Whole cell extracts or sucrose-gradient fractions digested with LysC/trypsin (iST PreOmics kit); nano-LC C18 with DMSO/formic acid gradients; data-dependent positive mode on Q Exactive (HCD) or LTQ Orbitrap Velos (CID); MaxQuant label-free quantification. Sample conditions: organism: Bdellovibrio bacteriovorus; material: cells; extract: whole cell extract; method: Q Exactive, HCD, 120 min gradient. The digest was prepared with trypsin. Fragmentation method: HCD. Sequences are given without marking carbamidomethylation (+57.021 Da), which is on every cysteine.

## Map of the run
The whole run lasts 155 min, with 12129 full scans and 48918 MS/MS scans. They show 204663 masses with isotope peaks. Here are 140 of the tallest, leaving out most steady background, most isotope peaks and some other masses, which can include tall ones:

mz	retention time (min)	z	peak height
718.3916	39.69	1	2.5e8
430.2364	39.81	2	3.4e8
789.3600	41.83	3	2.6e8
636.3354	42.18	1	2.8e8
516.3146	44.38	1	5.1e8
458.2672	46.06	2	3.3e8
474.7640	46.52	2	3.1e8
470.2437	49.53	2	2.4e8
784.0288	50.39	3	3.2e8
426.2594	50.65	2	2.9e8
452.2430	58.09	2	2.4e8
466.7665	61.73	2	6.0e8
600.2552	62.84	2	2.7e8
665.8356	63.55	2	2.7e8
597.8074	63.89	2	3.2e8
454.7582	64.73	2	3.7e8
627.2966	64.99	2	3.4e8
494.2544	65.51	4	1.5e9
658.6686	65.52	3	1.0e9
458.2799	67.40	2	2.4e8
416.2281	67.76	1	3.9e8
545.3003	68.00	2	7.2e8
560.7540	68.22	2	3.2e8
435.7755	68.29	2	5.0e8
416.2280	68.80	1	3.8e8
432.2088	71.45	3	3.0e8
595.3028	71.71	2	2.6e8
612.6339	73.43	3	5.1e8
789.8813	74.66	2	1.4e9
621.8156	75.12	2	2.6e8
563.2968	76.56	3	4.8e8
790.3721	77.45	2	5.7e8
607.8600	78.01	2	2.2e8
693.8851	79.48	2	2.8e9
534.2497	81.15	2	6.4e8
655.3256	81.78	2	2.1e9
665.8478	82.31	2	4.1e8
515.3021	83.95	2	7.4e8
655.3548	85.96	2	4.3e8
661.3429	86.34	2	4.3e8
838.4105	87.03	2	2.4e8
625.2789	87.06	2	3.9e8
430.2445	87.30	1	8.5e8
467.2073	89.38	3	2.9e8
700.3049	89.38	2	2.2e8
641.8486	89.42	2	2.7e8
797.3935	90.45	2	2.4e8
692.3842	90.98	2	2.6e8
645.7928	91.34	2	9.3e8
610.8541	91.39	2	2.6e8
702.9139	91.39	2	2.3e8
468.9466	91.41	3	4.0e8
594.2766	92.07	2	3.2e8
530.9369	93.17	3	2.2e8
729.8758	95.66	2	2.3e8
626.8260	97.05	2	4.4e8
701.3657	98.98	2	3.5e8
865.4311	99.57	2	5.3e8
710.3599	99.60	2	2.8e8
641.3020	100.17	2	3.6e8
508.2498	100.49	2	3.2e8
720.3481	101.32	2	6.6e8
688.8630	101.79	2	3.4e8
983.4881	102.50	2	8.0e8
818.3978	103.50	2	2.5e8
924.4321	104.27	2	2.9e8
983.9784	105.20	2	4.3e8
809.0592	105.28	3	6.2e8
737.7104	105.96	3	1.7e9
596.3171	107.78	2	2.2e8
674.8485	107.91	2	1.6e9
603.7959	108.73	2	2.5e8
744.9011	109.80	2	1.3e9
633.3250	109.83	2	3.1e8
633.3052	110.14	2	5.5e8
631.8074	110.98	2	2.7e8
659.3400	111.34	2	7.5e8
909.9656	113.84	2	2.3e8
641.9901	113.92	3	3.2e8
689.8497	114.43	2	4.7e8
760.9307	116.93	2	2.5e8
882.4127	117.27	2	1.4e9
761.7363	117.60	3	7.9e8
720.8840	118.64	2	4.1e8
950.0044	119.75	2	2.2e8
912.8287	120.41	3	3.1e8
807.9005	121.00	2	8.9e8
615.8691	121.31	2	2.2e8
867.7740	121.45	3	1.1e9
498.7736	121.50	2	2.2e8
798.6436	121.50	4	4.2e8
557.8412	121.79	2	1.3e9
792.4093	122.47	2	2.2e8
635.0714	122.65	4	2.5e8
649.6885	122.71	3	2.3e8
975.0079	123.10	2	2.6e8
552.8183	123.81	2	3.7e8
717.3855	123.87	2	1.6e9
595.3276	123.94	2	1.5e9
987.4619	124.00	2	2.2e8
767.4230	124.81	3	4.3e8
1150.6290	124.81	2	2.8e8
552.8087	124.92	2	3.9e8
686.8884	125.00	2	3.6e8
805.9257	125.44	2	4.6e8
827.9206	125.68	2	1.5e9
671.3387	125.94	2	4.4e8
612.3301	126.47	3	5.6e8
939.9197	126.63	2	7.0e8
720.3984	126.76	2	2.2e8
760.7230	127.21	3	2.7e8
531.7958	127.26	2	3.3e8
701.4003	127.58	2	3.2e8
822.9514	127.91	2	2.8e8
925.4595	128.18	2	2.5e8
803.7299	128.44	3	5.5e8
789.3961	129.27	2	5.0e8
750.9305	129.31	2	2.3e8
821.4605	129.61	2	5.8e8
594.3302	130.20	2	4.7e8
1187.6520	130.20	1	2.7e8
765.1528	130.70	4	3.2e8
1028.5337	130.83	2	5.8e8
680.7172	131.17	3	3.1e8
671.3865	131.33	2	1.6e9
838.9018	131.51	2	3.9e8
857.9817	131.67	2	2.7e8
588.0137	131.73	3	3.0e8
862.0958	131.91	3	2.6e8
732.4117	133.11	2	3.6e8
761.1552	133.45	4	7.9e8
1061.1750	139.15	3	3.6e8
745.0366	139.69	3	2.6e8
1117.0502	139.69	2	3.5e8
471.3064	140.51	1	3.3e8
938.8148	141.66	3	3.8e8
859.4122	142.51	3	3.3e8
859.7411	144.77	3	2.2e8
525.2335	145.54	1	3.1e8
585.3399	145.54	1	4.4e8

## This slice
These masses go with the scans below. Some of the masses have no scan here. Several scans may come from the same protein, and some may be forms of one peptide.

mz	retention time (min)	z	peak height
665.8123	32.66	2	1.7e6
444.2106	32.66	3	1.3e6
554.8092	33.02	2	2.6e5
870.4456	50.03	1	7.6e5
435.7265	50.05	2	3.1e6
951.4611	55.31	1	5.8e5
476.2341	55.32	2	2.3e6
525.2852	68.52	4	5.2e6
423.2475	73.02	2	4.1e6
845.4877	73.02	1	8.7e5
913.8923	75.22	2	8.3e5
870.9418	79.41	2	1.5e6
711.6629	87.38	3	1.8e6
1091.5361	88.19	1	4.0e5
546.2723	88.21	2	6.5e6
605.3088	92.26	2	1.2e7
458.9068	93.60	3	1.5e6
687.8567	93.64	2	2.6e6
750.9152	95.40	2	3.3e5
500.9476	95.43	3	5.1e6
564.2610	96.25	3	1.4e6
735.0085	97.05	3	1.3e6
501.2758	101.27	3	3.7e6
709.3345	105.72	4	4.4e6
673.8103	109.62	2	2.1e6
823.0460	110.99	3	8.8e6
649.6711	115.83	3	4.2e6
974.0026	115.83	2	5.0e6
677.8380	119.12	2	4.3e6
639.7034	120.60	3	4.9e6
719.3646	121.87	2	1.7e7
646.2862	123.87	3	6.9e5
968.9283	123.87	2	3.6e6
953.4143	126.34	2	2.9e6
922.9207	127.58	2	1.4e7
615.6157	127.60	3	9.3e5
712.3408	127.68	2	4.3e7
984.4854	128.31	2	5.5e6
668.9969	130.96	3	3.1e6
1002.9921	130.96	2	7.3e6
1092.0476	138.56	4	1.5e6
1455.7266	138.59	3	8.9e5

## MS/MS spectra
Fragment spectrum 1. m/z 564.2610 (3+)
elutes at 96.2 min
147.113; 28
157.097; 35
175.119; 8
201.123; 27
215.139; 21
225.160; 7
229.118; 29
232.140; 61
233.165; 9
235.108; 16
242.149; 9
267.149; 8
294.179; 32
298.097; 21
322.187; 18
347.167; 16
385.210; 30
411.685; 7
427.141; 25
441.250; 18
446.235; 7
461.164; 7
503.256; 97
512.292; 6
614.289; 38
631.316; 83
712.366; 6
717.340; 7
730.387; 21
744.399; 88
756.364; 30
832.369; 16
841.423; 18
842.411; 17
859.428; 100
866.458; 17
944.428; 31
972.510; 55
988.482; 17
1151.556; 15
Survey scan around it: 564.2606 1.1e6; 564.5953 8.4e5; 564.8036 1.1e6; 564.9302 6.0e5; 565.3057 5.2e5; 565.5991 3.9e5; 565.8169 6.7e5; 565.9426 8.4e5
Identified fragments: 147.11 = y1 +K | 294.18 = y2 +F | 441.25 = y3 +F | 512.29 = y4 +A | 841.42 = y7 +TNN | 988.48 = y8 +F | 1151.56 = y9 +Y | 215.14 = a2
Possible peptides:
* IECHYFTNNAFFK (confidence 0.90)

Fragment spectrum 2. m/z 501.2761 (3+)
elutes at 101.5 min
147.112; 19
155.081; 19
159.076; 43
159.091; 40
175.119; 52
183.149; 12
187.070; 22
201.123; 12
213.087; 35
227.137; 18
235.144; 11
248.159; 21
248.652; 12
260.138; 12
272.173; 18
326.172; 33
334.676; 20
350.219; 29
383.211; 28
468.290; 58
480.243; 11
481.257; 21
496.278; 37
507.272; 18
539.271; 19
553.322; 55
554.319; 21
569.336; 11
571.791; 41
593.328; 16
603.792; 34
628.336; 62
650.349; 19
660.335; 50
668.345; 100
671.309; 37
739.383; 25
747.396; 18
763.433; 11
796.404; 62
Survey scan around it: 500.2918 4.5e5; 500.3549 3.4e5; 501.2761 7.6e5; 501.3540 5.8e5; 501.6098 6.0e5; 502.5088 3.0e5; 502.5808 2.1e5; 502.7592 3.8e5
Identified fragments: 175.12 = y1 +R | 383.21 = y3 +AH | 248.65 = y4++ +L | 553.32 = y5 +G | 668.35 = y6 +N[+0.9840] | 334.68 = y6++ | 739.38 = y7 +A | 796.40 = y8 +G | 326.17 = b3 +LPD | 496.28 = b5 +LG | 593.33 = b6 +P | 763.43 = b8 +IG | 183.15 = a2 | 480.24 = int. PDLGP
Possible peptides:
* LPDLGPIGAN[+0.9840]GLAHR (confidence 0.99)

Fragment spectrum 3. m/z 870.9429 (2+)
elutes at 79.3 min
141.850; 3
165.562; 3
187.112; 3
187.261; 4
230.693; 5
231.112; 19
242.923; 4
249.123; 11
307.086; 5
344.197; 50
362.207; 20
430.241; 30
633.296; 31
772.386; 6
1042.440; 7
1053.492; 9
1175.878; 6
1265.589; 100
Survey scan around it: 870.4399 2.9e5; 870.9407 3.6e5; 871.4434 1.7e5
Identified fragments: 430.24 = y4 | 772.39 = y8 | 1053.49 = y11 +SGH | 1265.59 = y13 +PD | 633.30 = y13++ | 249.12 = b2 +FT | 362.21 = b3 +I | 231.11 = b2-H2O | 344.20 = b3-H2O
Possible peptides:
* FTIIPDSGHAAAEPGTR picked at isotope +1 (confidence 0.90)

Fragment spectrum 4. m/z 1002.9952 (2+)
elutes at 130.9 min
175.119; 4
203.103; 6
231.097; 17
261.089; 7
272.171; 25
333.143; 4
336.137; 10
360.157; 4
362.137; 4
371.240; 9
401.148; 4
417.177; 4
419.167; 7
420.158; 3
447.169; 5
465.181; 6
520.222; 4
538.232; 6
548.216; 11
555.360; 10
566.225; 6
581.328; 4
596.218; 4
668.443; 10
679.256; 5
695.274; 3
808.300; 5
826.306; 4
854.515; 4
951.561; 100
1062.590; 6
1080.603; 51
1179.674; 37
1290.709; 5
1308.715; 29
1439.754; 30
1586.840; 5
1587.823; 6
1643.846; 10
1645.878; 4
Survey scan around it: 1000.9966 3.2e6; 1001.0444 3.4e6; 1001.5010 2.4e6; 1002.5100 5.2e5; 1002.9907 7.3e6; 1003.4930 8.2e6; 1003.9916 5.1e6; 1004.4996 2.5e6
Identified fragments: 175.12 = y1 +R | 272.17 = y2 +P | 371.24 = y3 +V | 555.36 = y5 +AL | 668.44 = y6 +I | 854.52 = y8 +GE | 951.56 = y9 +P | 1080.60 = y10 +E | 1179.67 = y11 +V | 1308.72 = y12 +E | 1439.75 = y13 +M | 1643.85 = y15 +GF | 231.10 = b2 +TE | 362.14 = b3 +M | 566.23 = b5 +GF | 826.31 = b7 +ME | 1062.59 = y10-H2O | 1290.71 = y12-H2O | 401.15 = b4-H2O | 548.22 = b5-H2O | 679.26 = b6-H2O | 808.30 = b7-H2O | 203.10 = a2 | 538.23 = a5 | 261.09 = int. EM | 336.14 = int. MGF | 360.16 = int. MEV | 465.18 = int. EMGF | 581.33 = int. PGEIAL
Possible peptides:
* TEMGFMEVEPGEIALVPR (confidence 0.99)

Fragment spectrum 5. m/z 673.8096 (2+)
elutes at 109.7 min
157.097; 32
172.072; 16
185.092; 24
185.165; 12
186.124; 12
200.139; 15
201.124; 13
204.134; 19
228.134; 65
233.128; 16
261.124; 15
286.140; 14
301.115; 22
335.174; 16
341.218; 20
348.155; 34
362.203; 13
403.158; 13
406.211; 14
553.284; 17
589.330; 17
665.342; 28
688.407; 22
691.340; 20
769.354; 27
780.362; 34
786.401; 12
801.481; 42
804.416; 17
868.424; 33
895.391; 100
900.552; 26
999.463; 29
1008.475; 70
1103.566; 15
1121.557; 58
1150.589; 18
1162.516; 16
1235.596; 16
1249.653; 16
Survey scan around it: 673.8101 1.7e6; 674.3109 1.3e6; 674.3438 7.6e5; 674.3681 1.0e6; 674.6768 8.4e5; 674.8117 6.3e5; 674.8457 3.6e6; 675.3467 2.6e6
Identified fragments: 204.13 = y2 +GK | 335.17 = y3 +M | 406.21 = y4 +A | 553.28 = y5 +F | 769.35 = y7 +TD | 868.42 = y8 +V | 999.46 = y9 +M | 1162.52 = y10 +Y | 185.09 = b2 +SP | 348.16 = b3 +Y | 186.12 = y2-H2O | 157.10 = a2
Possible peptides:
* SPYMVTDFAMGK (confidence 0.99)
Apparently also in the isolation window: GNEFVLVNLSQK [z=2] - 172.07 = b2 | 301.12 = b3 | 362.20 = y3 | 589.33 = y5 | 801.48 = y7 | 900.55 = y8

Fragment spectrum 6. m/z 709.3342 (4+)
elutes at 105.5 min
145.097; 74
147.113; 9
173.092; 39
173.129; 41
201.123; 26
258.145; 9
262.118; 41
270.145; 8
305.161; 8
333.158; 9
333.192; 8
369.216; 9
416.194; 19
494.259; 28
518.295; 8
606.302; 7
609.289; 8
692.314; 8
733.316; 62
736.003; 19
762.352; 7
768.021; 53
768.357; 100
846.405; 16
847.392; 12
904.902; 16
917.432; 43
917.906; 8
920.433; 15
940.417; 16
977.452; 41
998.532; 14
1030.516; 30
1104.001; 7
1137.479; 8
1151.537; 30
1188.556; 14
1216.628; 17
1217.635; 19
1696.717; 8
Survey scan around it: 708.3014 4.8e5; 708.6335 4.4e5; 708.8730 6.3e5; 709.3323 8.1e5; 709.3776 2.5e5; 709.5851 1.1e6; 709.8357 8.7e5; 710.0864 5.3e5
Identified fragments: 147.11 = y1 +K | 494.26 = y4 +AFE | 609.29 = y5 +D | 920.43 = y8 +PDV | 977.45 = y9 +G | 1151.54 = y22++ | 768.02 = y22+++ | 173.09 = b2 +TA | 258.15 = y2-H2O | 416.19 = b5-H2O | 145.10 = a2 | 262.12 = int. GGF | 768.36 = y22+++ isotope
Possible peptides:
* TAGGFVPGGGSLHNFYSAHGPDVDAFEK (confidence 0.90)
Apparently also in the isolation window: TVSVLALPNDEMK [z=2] - 201.12 = b2 | 733.32 = y6 | 846.41 = y7 | 917.43 = y8 | 1030.52 = y9 | 1216.63 = y11

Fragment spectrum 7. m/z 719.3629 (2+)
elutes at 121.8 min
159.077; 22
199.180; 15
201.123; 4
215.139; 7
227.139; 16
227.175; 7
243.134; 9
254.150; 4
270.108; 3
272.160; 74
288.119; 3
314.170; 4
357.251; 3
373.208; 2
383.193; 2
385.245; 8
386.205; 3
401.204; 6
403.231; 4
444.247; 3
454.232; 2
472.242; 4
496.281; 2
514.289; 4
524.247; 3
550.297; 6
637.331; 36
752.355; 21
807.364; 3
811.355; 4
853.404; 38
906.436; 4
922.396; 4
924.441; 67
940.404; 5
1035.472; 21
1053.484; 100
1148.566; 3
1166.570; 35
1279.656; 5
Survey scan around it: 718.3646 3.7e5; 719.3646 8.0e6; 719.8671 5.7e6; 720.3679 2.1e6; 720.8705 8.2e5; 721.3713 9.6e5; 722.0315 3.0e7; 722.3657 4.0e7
Identified fragments: 403.23 = y3 +RDL | 550.30 = y4 +F | 637.33 = y5 +S | 752.36 = y6 +D | 853.40 = y7 +T | 924.44 = y8 +A | 1053.48 = y9 +E | 1166.57 = y10 +I | 1279.66 = y11 +L | 159.08 = b2 +SA | 272.16 = b3 +L | 385.25 = b4 +I | 514.29 = b5 +E | 386.21 = y3-NH3 | 906.44 = y8-H2O | 1035.47 = y9-H2O | 1148.57 = y10-H2O | 254.15 = b3-H2O | 496.28 = b5-H2O | 357.25 = a4 | 199.18 = int. LI-CO | 215.14 = int. IE-CO | 227.18 = int. LI | 243.13 = int. IE | 270.11 = int. ATD-H2O | 288.12 = int. ATD | 314.17 = int. IEA
Possible peptides:
* SALIEATDSFRDL (confidence 0.99)

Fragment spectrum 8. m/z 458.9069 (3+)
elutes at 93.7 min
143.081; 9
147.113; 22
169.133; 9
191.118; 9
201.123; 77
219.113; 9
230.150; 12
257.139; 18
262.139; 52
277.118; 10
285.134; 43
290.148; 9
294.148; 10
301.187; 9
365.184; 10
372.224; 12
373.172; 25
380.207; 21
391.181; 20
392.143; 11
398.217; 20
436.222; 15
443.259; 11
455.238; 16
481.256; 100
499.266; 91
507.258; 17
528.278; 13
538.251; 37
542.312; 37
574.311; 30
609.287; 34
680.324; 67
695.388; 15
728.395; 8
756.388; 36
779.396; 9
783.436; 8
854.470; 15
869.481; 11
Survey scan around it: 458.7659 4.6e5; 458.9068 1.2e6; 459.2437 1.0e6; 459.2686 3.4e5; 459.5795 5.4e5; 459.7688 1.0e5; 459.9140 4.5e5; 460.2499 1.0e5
Identified fragments: 147.11 = y1 +K | 262.14 = y2 +D | 391.18 = y3 +E | 538.25 = y4 +F | 609.29 = y5 +A | 680.32 = y6 +A | 779.40 = y7 +V | 285.13 = b2 +HF | 398.22 = b3 +L | 499.27 = b4 +T | 695.39 = b6 +PV | 373.17 = y3-H2O | 380.21 = b3-H2O | 481.26 = b4-H2O | 257.14 = a2 | 143.08 = int. AA | 191.12 = int. AF-CO | 219.11 = int. AF | 277.12 = int. FE | 290.15 = int. AAF | 392.14 = int. FED
Possible peptides:
* HFLTPVAAFEDK (confidence 0.99)

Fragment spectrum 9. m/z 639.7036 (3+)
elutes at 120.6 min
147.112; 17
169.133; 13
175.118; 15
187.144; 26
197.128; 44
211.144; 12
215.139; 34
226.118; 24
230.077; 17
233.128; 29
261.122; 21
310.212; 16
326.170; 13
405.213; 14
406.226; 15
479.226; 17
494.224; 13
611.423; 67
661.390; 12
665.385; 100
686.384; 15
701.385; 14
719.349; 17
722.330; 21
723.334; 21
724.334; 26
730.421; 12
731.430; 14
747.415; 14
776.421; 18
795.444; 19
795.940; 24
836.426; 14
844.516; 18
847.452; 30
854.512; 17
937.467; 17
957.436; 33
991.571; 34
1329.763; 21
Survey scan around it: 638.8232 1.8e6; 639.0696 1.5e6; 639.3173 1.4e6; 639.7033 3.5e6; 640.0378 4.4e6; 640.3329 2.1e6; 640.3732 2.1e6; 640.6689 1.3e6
Identified fragments: 175.12 = y1 +R | 611.42 = y5 | 854.51 = y7 +QD | 991.57 = y8 +H | 1329.76 = y11 +PQL | 665.39 = y11++ | 795.44 = y13++ +PY | 215.14 = b2 +LT | 197.13 = b2-H2O | 310.21 = b3-H2O | 187.14 = a2 | 211.14 = int. LP | 226.12 = int. PQ | 233.13 = int. PY-CO | 261.12 = int. PY | 326.17 = int. DPL | 719.35 = int. PQLHQD | 795.94 = y13++ isotope
Possible peptides:
* LTLPYPQLHQDPLIIR (confidence 0.90)

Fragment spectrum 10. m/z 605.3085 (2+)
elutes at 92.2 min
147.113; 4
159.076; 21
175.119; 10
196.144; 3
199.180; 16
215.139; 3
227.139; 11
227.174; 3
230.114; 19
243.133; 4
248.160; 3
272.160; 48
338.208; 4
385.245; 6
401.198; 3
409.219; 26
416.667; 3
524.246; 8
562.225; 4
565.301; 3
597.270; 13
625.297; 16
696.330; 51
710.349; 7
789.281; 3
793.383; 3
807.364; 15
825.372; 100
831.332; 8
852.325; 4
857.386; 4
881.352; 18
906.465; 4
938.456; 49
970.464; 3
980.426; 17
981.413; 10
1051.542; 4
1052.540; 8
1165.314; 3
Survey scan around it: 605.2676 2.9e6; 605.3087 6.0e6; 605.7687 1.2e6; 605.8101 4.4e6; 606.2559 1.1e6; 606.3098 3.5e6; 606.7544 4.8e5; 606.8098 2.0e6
Against scan 7, this peptide measures about 228.11 Da lighter. Shared peaks include scan 7's b2, b3 and b4. Moved by the same mass: scan 7's y3 to 175.12 (y1 here), y5 to 409.22 (y3 here), y6 to 524.25 (y4 here), y7 to 625.30 (y5 here), y8 to 696.33 (y6 here).
Identified fragments: 175.12 = y1 +R | 409.22 = y3 +SF | 524.25 = y4 +D | 625.30 = y5 +T | 696.33 = y6 +A | 825.37 = y7 +E | 938.46 = y8 +I | 1051.54 = y9 +L | 159.08 = b2 +SA | 272.16 = b3 +L | 385.25 = b4 +I | 807.36 = y7-H2O | 199.18 = int. LI-CO | 215.14 = int. IE-CO | 227.17 = int. LI | 243.13 = int. IE
Possible peptides:
* SALIEATDSFR (confidence 0.99)

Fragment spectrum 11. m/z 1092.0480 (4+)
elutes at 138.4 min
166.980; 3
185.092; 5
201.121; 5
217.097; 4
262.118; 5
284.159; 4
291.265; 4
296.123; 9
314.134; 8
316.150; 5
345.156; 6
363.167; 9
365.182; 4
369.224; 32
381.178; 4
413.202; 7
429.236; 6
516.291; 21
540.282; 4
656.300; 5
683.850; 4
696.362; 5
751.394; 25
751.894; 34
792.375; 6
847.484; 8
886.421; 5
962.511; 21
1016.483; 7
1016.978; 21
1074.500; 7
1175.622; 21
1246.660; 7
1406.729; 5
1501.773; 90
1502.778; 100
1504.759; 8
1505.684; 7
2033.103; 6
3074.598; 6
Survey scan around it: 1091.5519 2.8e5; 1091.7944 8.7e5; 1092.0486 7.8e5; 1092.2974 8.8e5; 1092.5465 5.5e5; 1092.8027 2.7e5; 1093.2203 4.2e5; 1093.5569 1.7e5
Identified fragments: 369.22 = y3 +PPR | 516.29 = y4 +F | 847.48 = y7 +FAI | 962.51 = y8 +D | 1175.62 = y10 +NV | 1246.66 = y11 +A | 1501.77 = y14 +PGT | 751.39 = y14++ | 262.12 = b2 +FN | 363.17 = b3 +T | 345.16 = b3-H2O | 1016.48 = b18-H2O++ | 1016.98 = b18-NH3++ | 185.09 = int. PS | 201.12 = int. TV | 296.12 = int. PSE-H2O | 314.13 = int. PSE | 316.15 = int. SEV | 413.20 = int. DPSI | 540.28 = int. PGTANV | 751.89 = y14++ isotope | 1502.78 = y14 isotope
Possible peptides:
* FNTINTVSYDHPDPSIFTVLTSPSEVPGTANVDFAIFPPR picked at isotope +2 (confidence 0.60)
* something else (confidence 0.40)

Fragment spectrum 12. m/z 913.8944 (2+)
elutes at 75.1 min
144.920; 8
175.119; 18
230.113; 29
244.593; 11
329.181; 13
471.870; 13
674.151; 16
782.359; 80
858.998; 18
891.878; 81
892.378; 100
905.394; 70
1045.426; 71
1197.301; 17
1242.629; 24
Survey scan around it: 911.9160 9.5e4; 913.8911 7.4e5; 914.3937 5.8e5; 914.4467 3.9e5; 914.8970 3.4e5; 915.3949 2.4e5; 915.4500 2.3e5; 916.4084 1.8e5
Identified fragments: -
Possible peptides: no peptide assigned

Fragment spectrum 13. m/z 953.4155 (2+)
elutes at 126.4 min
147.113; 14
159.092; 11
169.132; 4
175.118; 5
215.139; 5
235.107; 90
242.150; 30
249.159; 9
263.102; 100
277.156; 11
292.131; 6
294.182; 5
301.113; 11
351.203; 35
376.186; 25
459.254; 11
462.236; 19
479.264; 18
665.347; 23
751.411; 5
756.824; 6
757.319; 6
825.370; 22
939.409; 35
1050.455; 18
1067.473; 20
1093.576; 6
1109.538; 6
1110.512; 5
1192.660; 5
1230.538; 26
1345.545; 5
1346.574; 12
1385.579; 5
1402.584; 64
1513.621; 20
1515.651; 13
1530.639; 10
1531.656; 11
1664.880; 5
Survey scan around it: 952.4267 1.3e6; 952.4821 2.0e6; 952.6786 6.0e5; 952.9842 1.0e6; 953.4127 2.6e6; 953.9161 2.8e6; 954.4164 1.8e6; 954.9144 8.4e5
Identified fragments: 147.11 = y1 +K | 294.18 = y2 +F | 351.20 = y3 +G | 479.26 = y4 +Q | 665.35 = y5 +W | 825.37 = y6 +C | 939.41 = y7 +N | 1067.47 = y8 +Q | 1230.54 = y9 +Y | 1402.58 = y11 +GD | 1530.64 = y12 +Q | 263.10 = b2 +DF | 376.19 = b3 +L | 277.16 = y2-NH3 | 462.24 = y4-NH3 | 1050.46 = y8-NH3 | 1513.62 = y12-NH3 | 756.82 = y12-H2O++ | 757.32 = y12-NH3++ | 235.11 = a2 | 242.15 = int. LQ | 292.13 = int. YQ | 301.11 = int. QGD | 159.09 = immonium W
Possible peptides:
* DFLQGDYQNCWQGFK (confidence 0.99)

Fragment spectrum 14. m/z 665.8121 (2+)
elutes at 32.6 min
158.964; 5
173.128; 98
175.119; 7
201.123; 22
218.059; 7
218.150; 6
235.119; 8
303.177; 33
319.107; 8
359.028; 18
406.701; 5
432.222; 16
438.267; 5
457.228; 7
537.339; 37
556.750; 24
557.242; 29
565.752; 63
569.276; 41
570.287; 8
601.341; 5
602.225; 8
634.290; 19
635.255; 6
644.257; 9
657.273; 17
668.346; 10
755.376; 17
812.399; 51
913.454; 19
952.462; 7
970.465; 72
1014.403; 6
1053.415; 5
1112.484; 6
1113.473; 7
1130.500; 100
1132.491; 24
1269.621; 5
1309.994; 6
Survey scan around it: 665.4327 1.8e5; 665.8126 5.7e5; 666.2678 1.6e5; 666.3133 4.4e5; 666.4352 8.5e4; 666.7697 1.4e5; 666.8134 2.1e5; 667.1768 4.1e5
Identified fragments: 175.12 = y1 +R | 303.18 = y2 +Q | 432.22 = y3 +E | 569.28 = y4 +H | 668.35 = y5 +V | 755.38 = y6 +S | 812.40 = y7 +G | 406.70 = y7++ | 913.45 = y8 +T | 457.23 = y8++ | 970.47 = y9 +G | 1130.50 = y10 +C | 565.75 = y10++ | 201.12 = b2 +TV | 952.46 = y9-H2O | 1112.48 = y10-H2O | 1113.47 = y10-NH3 | 556.75 = y10-H2O++ | 557.24 = y10-NH3++ | 173.13 = a2 | 218.06 = int. CG | 319.11 = int. CGT
Possible peptides:
* TVCGTGSVHEQR (confidence 0.99)

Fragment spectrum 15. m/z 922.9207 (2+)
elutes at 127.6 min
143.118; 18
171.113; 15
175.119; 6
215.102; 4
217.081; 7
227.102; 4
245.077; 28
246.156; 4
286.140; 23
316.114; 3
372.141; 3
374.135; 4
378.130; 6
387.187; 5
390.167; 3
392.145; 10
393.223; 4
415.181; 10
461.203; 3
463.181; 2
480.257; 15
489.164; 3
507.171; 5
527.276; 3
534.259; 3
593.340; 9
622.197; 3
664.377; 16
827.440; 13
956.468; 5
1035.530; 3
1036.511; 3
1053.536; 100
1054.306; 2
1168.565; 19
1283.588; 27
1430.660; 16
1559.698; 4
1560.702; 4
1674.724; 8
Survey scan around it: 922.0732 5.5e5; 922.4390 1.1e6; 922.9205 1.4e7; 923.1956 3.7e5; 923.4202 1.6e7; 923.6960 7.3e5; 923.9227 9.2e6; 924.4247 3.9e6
Identified fragments: 175.12 = y1 +R | 246.16 = y2 +A | 393.22 = y3 +F | 480.26 = y4 +S | 593.34 = y5 +L | 664.38 = y6 +A | 827.44 = y7 +Y | 1053.54 = y9 +PE | 527.28 = y9++ | 1168.57 = y10 +D | 1283.59 = y11 +D | 1430.66 = y12 +F | 1559.70 = y13 +E | 1674.72 = y14 +D | 171.11 = b2 +AV | 286.14 = b3 +D | 415.18 = b4 +E | 1035.53 = y9-H2O | 1036.51 = y9-NH3 | 143.12 = a2 | 387.19 = a4 | 215.10 = int. VD | 217.08 = int. DE-CO | 227.10 = int. PE | 245.08 = int. DE | 374.14 = int. DEF-H2O | 378.13 = int. FDD | 390.17 = int. PEY | 392.15 = int. DEF | 461.20 = int. PEYA | 507.17 = int. DEFD | 1560.70 = y13 isotope
Possible peptides:
* AVDEFDDPEYALSFAR (confidence 0.99)

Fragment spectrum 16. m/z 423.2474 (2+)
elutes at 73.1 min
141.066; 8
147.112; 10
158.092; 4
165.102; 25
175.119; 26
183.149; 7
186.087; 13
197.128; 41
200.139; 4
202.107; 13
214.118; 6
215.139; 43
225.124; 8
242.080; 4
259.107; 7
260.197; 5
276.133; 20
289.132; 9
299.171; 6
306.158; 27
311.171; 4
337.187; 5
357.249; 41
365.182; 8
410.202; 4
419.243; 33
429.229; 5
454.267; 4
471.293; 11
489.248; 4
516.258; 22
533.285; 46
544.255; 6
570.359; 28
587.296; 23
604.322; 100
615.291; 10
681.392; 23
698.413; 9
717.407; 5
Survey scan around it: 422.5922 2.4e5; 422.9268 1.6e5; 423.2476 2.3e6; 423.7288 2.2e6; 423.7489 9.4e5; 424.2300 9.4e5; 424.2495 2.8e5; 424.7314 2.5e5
Identified fragments: 147.11 = y1 +K | 260.20 = y2 +L | 357.25 = y3 +P | 471.29 = y4 +N | 570.36 = y5 +V | 698.41 = y6 +Q | 276.13 = b2 +FQ | 489.25 = b4 +VN | 454.27 = y4-NH3 | 681.39 = y6-NH3 | 259.11 = b2-NH3 | 311.17 = int. VNP
Possible peptides:
* FQVNPLK (confidence 0.99)

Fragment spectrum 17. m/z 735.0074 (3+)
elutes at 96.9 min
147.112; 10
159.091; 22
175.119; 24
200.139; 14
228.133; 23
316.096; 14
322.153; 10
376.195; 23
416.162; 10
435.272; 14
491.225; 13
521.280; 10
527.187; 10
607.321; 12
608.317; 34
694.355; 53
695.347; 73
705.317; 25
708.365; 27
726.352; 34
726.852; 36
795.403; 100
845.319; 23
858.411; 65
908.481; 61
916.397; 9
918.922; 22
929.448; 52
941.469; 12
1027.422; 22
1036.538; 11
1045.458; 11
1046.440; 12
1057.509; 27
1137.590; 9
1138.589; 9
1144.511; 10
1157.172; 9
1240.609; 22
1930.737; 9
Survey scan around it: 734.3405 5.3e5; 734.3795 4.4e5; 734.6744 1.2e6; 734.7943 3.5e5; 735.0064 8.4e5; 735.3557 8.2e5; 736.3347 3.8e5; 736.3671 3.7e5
Identified fragments: -
Possible peptides: unidentified

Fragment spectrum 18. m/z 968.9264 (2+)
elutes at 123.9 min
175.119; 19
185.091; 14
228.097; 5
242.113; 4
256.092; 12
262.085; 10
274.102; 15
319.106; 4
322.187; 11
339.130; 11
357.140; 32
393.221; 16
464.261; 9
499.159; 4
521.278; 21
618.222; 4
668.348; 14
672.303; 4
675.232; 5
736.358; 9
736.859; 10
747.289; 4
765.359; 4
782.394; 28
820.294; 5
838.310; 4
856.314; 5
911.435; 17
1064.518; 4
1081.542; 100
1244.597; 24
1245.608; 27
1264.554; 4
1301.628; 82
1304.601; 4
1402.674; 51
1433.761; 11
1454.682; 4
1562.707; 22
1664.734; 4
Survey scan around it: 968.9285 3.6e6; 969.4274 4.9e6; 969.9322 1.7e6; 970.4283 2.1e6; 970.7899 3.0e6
Identified fragments: 175.12 = y1 +R | 322.19 = y2 +F | 393.22 = y3 +A | 464.26 = y4 +A | 521.28 = y5 +G | 668.35 = y6 +F | 782.39 = y7 +N | 911.44 = y8 +E | 1081.54 = y10 +IG | 1244.60 = y11 +Y | 1301.63 = y12 +G | 1402.67 = y13 +T | 1562.71 = y14 +C | 274.10 = b3 +DGT | 856.31 = b8 | 765.36 = y7-NH3 | 1064.52 = y10-NH3 | 256.09 = b3-H2O | 357.14 = b4-H2O | 618.22 = b6-H2O | 262.09 = int. TC | 319.11 = int. CTG | 1245.61 = y11 isotope
Possible peptides:
* DGTTCTGYIGENFGAAFR (confidence 0.98)

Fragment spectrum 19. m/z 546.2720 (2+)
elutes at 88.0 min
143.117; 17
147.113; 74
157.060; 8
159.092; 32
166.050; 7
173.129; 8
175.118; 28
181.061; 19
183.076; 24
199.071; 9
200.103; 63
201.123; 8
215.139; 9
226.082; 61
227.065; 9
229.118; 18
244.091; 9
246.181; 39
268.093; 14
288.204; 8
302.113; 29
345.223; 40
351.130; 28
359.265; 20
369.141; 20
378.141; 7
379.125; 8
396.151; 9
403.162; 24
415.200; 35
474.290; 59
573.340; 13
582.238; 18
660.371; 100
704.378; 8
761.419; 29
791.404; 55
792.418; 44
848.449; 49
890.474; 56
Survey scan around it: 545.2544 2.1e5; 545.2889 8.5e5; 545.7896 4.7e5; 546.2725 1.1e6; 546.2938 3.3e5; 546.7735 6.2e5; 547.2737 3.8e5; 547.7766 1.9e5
Identified fragments: 147.11 = y1 +K | 246.18 = y2 +V | 359.27 = y3 +L | 474.29 = y4 +D | 660.37 = y5 +W | 761.42 = y6 +T | 848.45 = y7 +S | 244.09 = b2 +EN | 226.08 = b2-H2O | 227.07 = b2-NH3 | 201.12 = int. DL-CO | 229.12 = int. DL | 302.11 = int. WD | 403.16 = int. TWD | 415.20 = int. WDL | 159.09 = immonium W
Possible peptides:
* ENSTWDLVK (confidence 0.99)
Apparently also in the isolation window: AQVSMLDGIR [z=2] - 175.12 = y1 | 200.10 = b2 | 288.20 = y2 | 345.22 = y3 | 704.38 = y6 | 791.40 = y7 | 890.47 = y8

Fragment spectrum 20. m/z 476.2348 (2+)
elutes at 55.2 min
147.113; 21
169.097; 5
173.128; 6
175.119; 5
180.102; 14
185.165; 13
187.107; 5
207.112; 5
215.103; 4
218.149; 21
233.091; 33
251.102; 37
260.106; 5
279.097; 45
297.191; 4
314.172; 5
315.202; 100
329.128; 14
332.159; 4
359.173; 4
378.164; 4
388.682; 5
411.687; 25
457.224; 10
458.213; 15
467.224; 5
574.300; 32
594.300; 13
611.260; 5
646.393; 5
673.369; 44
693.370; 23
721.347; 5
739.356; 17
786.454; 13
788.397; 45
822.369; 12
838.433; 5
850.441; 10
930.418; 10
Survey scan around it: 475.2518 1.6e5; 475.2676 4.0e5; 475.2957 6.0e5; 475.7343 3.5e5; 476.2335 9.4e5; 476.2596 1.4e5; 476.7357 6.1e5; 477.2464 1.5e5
Identified fragments: 147.11 = y1 +K | 218.15 = y2 +A | 315.20 = y3 +P | 574.30 = y5 +VC | 673.37 = y6 +V | 788.40 = y7 +D | 279.10 = b2 +YD | 378.16 = b3 +V | 297.19 = y3-H2O | 457.22 = y4-H2O | 251.10 = a2 | 467.22 = prec-H2O++ | 169.10 = int. PA | 187.11 = int. DV-CO | 215.10 = int. DV | 260.11 = int. VC | 314.17 = int. DVV | 329.13 = int. CPA | 359.17 = int. VVC
Possible peptides:
* YDVVCPAK (confidence 0.99)

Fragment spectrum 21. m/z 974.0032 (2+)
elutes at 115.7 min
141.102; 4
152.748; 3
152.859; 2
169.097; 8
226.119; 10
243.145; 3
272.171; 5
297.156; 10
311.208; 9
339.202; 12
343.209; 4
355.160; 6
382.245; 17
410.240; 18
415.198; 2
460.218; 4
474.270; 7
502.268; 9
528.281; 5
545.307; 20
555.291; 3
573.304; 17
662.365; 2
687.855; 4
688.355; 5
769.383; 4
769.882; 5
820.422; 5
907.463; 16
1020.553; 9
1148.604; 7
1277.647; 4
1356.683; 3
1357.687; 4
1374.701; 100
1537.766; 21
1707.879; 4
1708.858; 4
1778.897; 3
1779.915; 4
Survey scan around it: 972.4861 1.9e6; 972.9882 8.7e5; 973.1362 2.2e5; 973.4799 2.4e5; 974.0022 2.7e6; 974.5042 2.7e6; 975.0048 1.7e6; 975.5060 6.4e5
Identified fragments: 272.17 = y2 +PR | 343.21 = y3 +A | 662.37 = y6 +AFT | 820.42 = y8 +GT | 907.46 = y9 +S | 1020.55 = y10 +L | 1148.60 = y11 +Q | 1277.65 = y12 +E | 1374.70 = y13 +P | 687.86 = y13++ | 1537.77 = y14 +Y | 769.38 = y14++ | 1707.88 = y16 +GL | 1778.90 = y17 +A | 169.10 = b2 +AP | 297.16 = b4 +AG | 410.24 = b5 +L | 573.30 = b6 +Y | 1356.68 = b14 | 502.27 = y10-NH3++ | 1357.69 = y13-NH3 | 555.29 = b6-H2O | 141.10 = a2 | 382.25 = a5 | 545.31 = a6 | 226.12 = int. PAG | 339.20 = int. PAGL | 355.16 = int. PEQ | 688.36 = y13++ isotope | 769.88 = y14++ isotope | 1779.92 = y17 isotope
Possible peptides:
* APAGLYPEQLSGTAFTAPR (confidence 0.99)

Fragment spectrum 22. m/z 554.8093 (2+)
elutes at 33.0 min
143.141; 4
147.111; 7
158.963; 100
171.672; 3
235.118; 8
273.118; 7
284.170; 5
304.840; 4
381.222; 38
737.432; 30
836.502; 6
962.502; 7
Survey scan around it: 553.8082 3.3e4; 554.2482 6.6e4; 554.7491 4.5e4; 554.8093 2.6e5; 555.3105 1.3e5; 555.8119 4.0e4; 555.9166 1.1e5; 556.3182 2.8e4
Identified fragments: 147.11 = y1 +K | 284.17 = y2 +H | 381.22 = y3 +P | 737.43 = y6 +DLK | 836.50 = y7 +V | 273.12 = b3 +ASN | 962.50 = b9 | 235.12 = int. PH
Possible peptides:
* ASNVDLKPHK (confidence 0.99)

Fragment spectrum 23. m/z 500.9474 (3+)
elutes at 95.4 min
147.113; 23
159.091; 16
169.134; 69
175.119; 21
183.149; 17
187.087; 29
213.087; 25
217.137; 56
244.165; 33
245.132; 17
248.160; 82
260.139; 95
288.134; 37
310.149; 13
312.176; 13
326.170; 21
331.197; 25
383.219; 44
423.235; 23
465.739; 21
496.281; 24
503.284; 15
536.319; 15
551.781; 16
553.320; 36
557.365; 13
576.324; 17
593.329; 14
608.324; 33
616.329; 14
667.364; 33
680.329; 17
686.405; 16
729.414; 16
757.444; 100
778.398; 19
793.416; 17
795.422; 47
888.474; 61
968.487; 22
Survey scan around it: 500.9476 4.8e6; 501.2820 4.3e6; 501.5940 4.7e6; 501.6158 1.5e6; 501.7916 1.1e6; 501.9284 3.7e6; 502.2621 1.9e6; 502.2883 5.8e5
Compared with scan 2, the neutral mass is about 0.99 Da lighter. Recurring here: scan 2's b3, b5, b6, y1, y3 and y5. Moved by the same mass: that scan's y6 to 667.36, y8 to 795.42.
Identified fragments: 175.12 = y1 +R | 312.18 = y2 +H | 383.22 = y3 +A | 553.32 = y5 +GL | 667.36 = y6 +N | 795.42 = y8 +GA | 503.28 = y10++ +PI | 326.17 = b3 +LPD | 496.28 = b5 +LG | 593.33 = b6 +P | 778.40 = y8-NH3 | 183.15 = a2
Possible peptides:
* LPDLGPIGANGLAHR (confidence 0.99)
Apparently also in the isolation window: LMAELLSPK [z=2] - 147.11 = y1 | 244.17 = y2 | 245.13 = b2 | 331.20 = y3 | 557.37 = y5 | 686.41 = y6 | 757.44 = y7

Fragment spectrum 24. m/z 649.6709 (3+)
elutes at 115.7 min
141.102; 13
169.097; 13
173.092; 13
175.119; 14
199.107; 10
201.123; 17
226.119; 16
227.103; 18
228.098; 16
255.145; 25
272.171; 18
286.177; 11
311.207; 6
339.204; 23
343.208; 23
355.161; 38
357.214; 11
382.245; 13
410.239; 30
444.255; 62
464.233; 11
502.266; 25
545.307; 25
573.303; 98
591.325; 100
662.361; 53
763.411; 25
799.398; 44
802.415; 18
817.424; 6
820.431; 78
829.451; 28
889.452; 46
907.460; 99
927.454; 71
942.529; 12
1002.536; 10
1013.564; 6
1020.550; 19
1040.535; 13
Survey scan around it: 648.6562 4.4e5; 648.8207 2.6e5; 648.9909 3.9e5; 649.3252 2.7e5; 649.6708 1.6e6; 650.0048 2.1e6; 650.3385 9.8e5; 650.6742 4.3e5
The same neutral mass as scan 21, in a different charge state and at about the same time. Shared peaks include scan 21's b5, b6, y2, y3, y6, y8, y9 and y10.
Identified fragments: 175.12 = y1 +R | 272.17 = y2 +P | 343.21 = y3 +A | 444.26 = y4 +T | 591.33 = y5 +F | 662.36 = y6 +A | 763.41 = y7 +T | 820.43 = y8 +G | 907.46 = y9 +S | 1020.55 = y10 +L | 169.10 = b2 +AP | 410.24 = b5 +AGL | 573.30 = b6 +Y | 799.40 = b8 +PE | 927.45 = b9 +Q | 1040.54 = b10 +L | 255.15 = y2-NH3 | 802.42 = y8-H2O | 889.45 = y9-H2O | 1002.54 = y10-H2O | 502.27 = y10-NH3++ | 141.10 = a2 | 382.25 = a5 | 545.31 = a6 | 173.09 = int. TA | 199.11 = int. PE-CO | 201.12 = int. LS | 226.12 = int. PAG | 227.10 = int. PE | 339.20 = int. PAGL | 355.16 = int. PEQ
Possible peptides:
* APAGLYPEQLSGTAFTAPR (confidence 0.99)

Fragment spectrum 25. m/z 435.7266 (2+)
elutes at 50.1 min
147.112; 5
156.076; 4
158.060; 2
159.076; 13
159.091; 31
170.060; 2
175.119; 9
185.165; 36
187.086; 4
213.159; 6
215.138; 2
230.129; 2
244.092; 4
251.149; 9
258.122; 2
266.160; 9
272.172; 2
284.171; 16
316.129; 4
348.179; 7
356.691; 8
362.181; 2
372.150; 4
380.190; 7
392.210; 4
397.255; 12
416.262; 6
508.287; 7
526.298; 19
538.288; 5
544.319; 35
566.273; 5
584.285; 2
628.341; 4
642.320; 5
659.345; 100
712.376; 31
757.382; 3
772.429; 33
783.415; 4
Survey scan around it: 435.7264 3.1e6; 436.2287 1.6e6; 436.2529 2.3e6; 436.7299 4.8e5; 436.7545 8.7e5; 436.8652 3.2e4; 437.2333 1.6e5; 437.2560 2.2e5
Identified fragments: 147.11 = y1 +K | 284.17 = y2 +H | 397.26 = y3 +L | 526.30 = y4 +E | 712.38 = y5 +W | 356.69 = y5++ | 783.42 = y6 +A | 392.21 = y6++ | 159.08 = b2 +SA | 266.16 = y2-H2O | 508.29 = y4-H2O | 348.18 = y5-NH3++ | 362.18 = int. ELH-H2O | 380.19 = int. ELH | 566.27 = int. WELH | 159.09 = immonium W
Possible peptides:
* SAWELHK (confidence 0.99)

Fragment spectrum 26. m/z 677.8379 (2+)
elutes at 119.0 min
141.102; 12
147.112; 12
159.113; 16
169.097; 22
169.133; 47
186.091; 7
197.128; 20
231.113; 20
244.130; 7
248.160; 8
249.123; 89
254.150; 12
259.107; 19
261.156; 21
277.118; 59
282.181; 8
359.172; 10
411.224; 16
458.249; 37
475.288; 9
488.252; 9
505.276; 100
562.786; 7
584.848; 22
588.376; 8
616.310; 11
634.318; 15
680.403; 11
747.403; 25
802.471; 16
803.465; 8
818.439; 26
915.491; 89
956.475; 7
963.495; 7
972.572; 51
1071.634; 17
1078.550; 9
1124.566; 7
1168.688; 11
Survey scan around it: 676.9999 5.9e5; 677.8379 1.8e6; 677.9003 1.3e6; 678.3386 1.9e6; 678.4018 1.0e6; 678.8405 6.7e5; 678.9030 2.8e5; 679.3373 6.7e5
Identified fragments: 147.11 = y1 +K | 261.16 = y2 +N | 505.28 = y4 +PF | 634.32 = y5 +E | 747.40 = y6 +L | 818.44 = y7 +A | 915.49 = y8 +P | 458.25 = y8++ | 1078.55 = y9 +Y | 277.12 = b2 +EF | 244.13 = y2-NH3 | 488.25 = y4-NH3 | 616.31 = y5-H2O | 259.11 = b2-H2O | 249.12 = a2 | 141.10 = int. PA-CO | 169.10 = int. PA | 282.18 = int. PAL | 359.17 = int. PFN | 411.22 = int. PALE
Possible peptides:
* EFYPALEPFNK (confidence 0.99)
Apparently also in the isolation window: SVPVGLDVLQVTK [z=2] - 248.16 = y2 | 475.29 = y4 | 972.57 = y9 | 1071.63 = y10 | 1168.69 = y11

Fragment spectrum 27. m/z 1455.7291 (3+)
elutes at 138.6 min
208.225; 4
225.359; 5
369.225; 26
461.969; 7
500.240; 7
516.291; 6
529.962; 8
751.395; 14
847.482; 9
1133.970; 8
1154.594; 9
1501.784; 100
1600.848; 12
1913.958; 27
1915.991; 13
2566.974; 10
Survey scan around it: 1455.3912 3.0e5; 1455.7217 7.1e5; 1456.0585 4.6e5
Identified fragments: 369.23 = y3 +PPR | 516.29 = y4 +F | 847.48 = y7 +FAI | 1501.78 = y14 | 751.40 = y14++ | 1600.85 = y15 +V | 1913.96 = y18 +PSE
Possible peptides:
* FNTINTVSYDHPDPSIFTVLTSPSEVPGTANVDFAIFPPR picked at isotope +2 (confidence 0.55)
* something else (confidence 0.45)

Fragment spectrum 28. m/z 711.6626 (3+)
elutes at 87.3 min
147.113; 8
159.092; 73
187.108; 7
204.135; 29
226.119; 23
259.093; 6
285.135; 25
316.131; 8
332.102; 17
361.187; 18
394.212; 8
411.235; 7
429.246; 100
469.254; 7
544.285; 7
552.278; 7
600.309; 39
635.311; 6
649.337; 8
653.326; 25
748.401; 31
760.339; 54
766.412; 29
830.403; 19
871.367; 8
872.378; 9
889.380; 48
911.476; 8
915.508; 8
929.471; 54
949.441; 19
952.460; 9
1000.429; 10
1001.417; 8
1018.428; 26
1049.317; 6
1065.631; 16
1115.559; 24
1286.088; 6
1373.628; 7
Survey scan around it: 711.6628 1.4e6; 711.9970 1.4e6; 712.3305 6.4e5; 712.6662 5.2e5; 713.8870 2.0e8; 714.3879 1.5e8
Identified fragments: 147.11 = y1 +K | 204.14 = y2 +G | 429.25 = y4 +PQ | 600.31 = y6 +GN | 760.34 = y7 +C | 889.38 = y8 +E | 1018.43 = y9 +E | 187.11 = b2 +VS | 552.28 = b5 +DIH | 653.33 = b6 +T | 766.41 = b7 +L | 929.47 = b8 +Y | 1115.56 = b9 +W | 1373.63 = b11 +EE | 411.24 = y4-H2O | 871.37 = y8-H2O | 1000.43 = y9-H2O | 635.31 = b6-H2O | 748.40 = b7-H2O | 911.48 = b8-H2O | 226.12 = int. PQ | 259.09 = int. EE | 316.13 = int. WE | 332.10 = int. CGN | 159.09 = immonium W | 872.38 = y8-H2O isotope
Possible peptides:
* VSDIHTLYWEECGNPQGK (confidence 0.99)

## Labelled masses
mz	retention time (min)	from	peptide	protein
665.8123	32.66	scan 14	TVCGTGSVHEQR	hmgA
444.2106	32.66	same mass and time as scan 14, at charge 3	TVCGTGSVHEQR	hmgA
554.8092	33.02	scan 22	ASNVDLKPHK	hmgA
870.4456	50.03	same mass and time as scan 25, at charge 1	SAWELHK	pip
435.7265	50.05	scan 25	SAWELHK	pip
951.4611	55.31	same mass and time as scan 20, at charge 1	YDVVCPAK	pip
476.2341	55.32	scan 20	YDVVCPAK	pip
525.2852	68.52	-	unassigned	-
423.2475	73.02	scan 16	FQVNPLK	hmgA
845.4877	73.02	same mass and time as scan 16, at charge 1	FQVNPLK	hmgA
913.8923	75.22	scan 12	unassigned	-
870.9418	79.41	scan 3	FTIIPDSGHAAAEPGTR picked at isotope +1	pip
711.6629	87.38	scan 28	VSDIHTLYWEECGNPQGK	pip
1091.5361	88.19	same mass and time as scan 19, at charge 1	ENSTWDLVK	pip
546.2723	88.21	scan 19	ENSTWDLVK	pip
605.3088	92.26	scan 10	SALIEATDSFR	pip
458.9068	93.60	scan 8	HFLTPVAAFEDK	hmgA
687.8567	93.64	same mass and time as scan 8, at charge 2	HFLTPVAAFEDK	hmgA
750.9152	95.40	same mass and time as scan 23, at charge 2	LPDLGPIGANGLAHR	hmgA
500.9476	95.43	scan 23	LPDLGPIGANGLAHR	hmgA
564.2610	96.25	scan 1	IECHYFTNNAFFK	pip
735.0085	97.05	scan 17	unassigned	-
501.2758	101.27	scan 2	LPDLGPIGAN[+0.9840]GLAHR	hmgA
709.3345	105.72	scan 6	TAGGFVPGGGSLHNFYSAHGPDVDAFEK	hmgA
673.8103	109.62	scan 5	SPYMVTDFAMGK	hmgA
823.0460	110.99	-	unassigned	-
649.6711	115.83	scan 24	APAGLYPEQLSGTAFTAPR	hmgA
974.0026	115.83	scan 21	APAGLYPEQLSGTAFTAPR	hmgA
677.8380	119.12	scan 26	EFYPALEPFNK	pip
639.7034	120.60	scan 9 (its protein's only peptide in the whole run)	LTLPYPQLHQDPLIIR	2-amino-4-hydroxy-6-hydroxymethyldihydropteridine diphosphokinase (Q6MRM7) (rests on one peptide)
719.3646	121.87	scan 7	SALIEATDSFRDL	pip
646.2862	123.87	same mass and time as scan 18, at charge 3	DGTTCTGYIGENFGAAFR	hmgA
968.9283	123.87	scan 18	DGTTCTGYIGENFGAAFR	hmgA
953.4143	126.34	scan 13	DFLQGDYQNCWQGFK	hmgA
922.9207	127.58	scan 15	AVDEFDDPEYALSFAR	pip
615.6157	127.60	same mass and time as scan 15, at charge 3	AVDEFDDPEYALSFAR	pip
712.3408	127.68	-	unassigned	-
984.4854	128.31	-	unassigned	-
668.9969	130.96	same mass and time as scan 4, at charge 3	TEMGFMEVEPGEIALVPR	hmgA
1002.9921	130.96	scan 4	TEMGFMEVEPGEIALVPR	hmgA
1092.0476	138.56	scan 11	FNTINTVSYDHPDPSIFTVLTSPSEVPGTANVDFAIFPPR picked at isotope +2 (uncertain)	hmgA, if the peptide is right
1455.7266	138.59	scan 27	FNTINTVSYDHPDPSIFTVLTSPSEVPGTANVDFAIFPPR picked at isotope +2 (uncertain)	hmgA, if the peptide is right

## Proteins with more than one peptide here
- Scans 1, 3, 7, 10, 15, 19, 20, 25, 26 and 28: 10 peptides of Proline iminopeptidase (pip, Q6MHR0). These scans cover residues 3-13, 18-35, 82-90, 213-241, 265-279 and 286-315 of its 315 residues.
- Scans 2, 4, 5, 6, 8, 13, 14, 16, 18, 21, 22, 23 and 24: 11 peptides of Homogentisate 1,2-dioxygenase (hmgA, Q6MIH3). These scans cover residues 44-62, 124-135, 173-190, 194-233, 235-246, 361-398 and 411-437 of its 441 residues. Scans 11 and 27 may belong here too.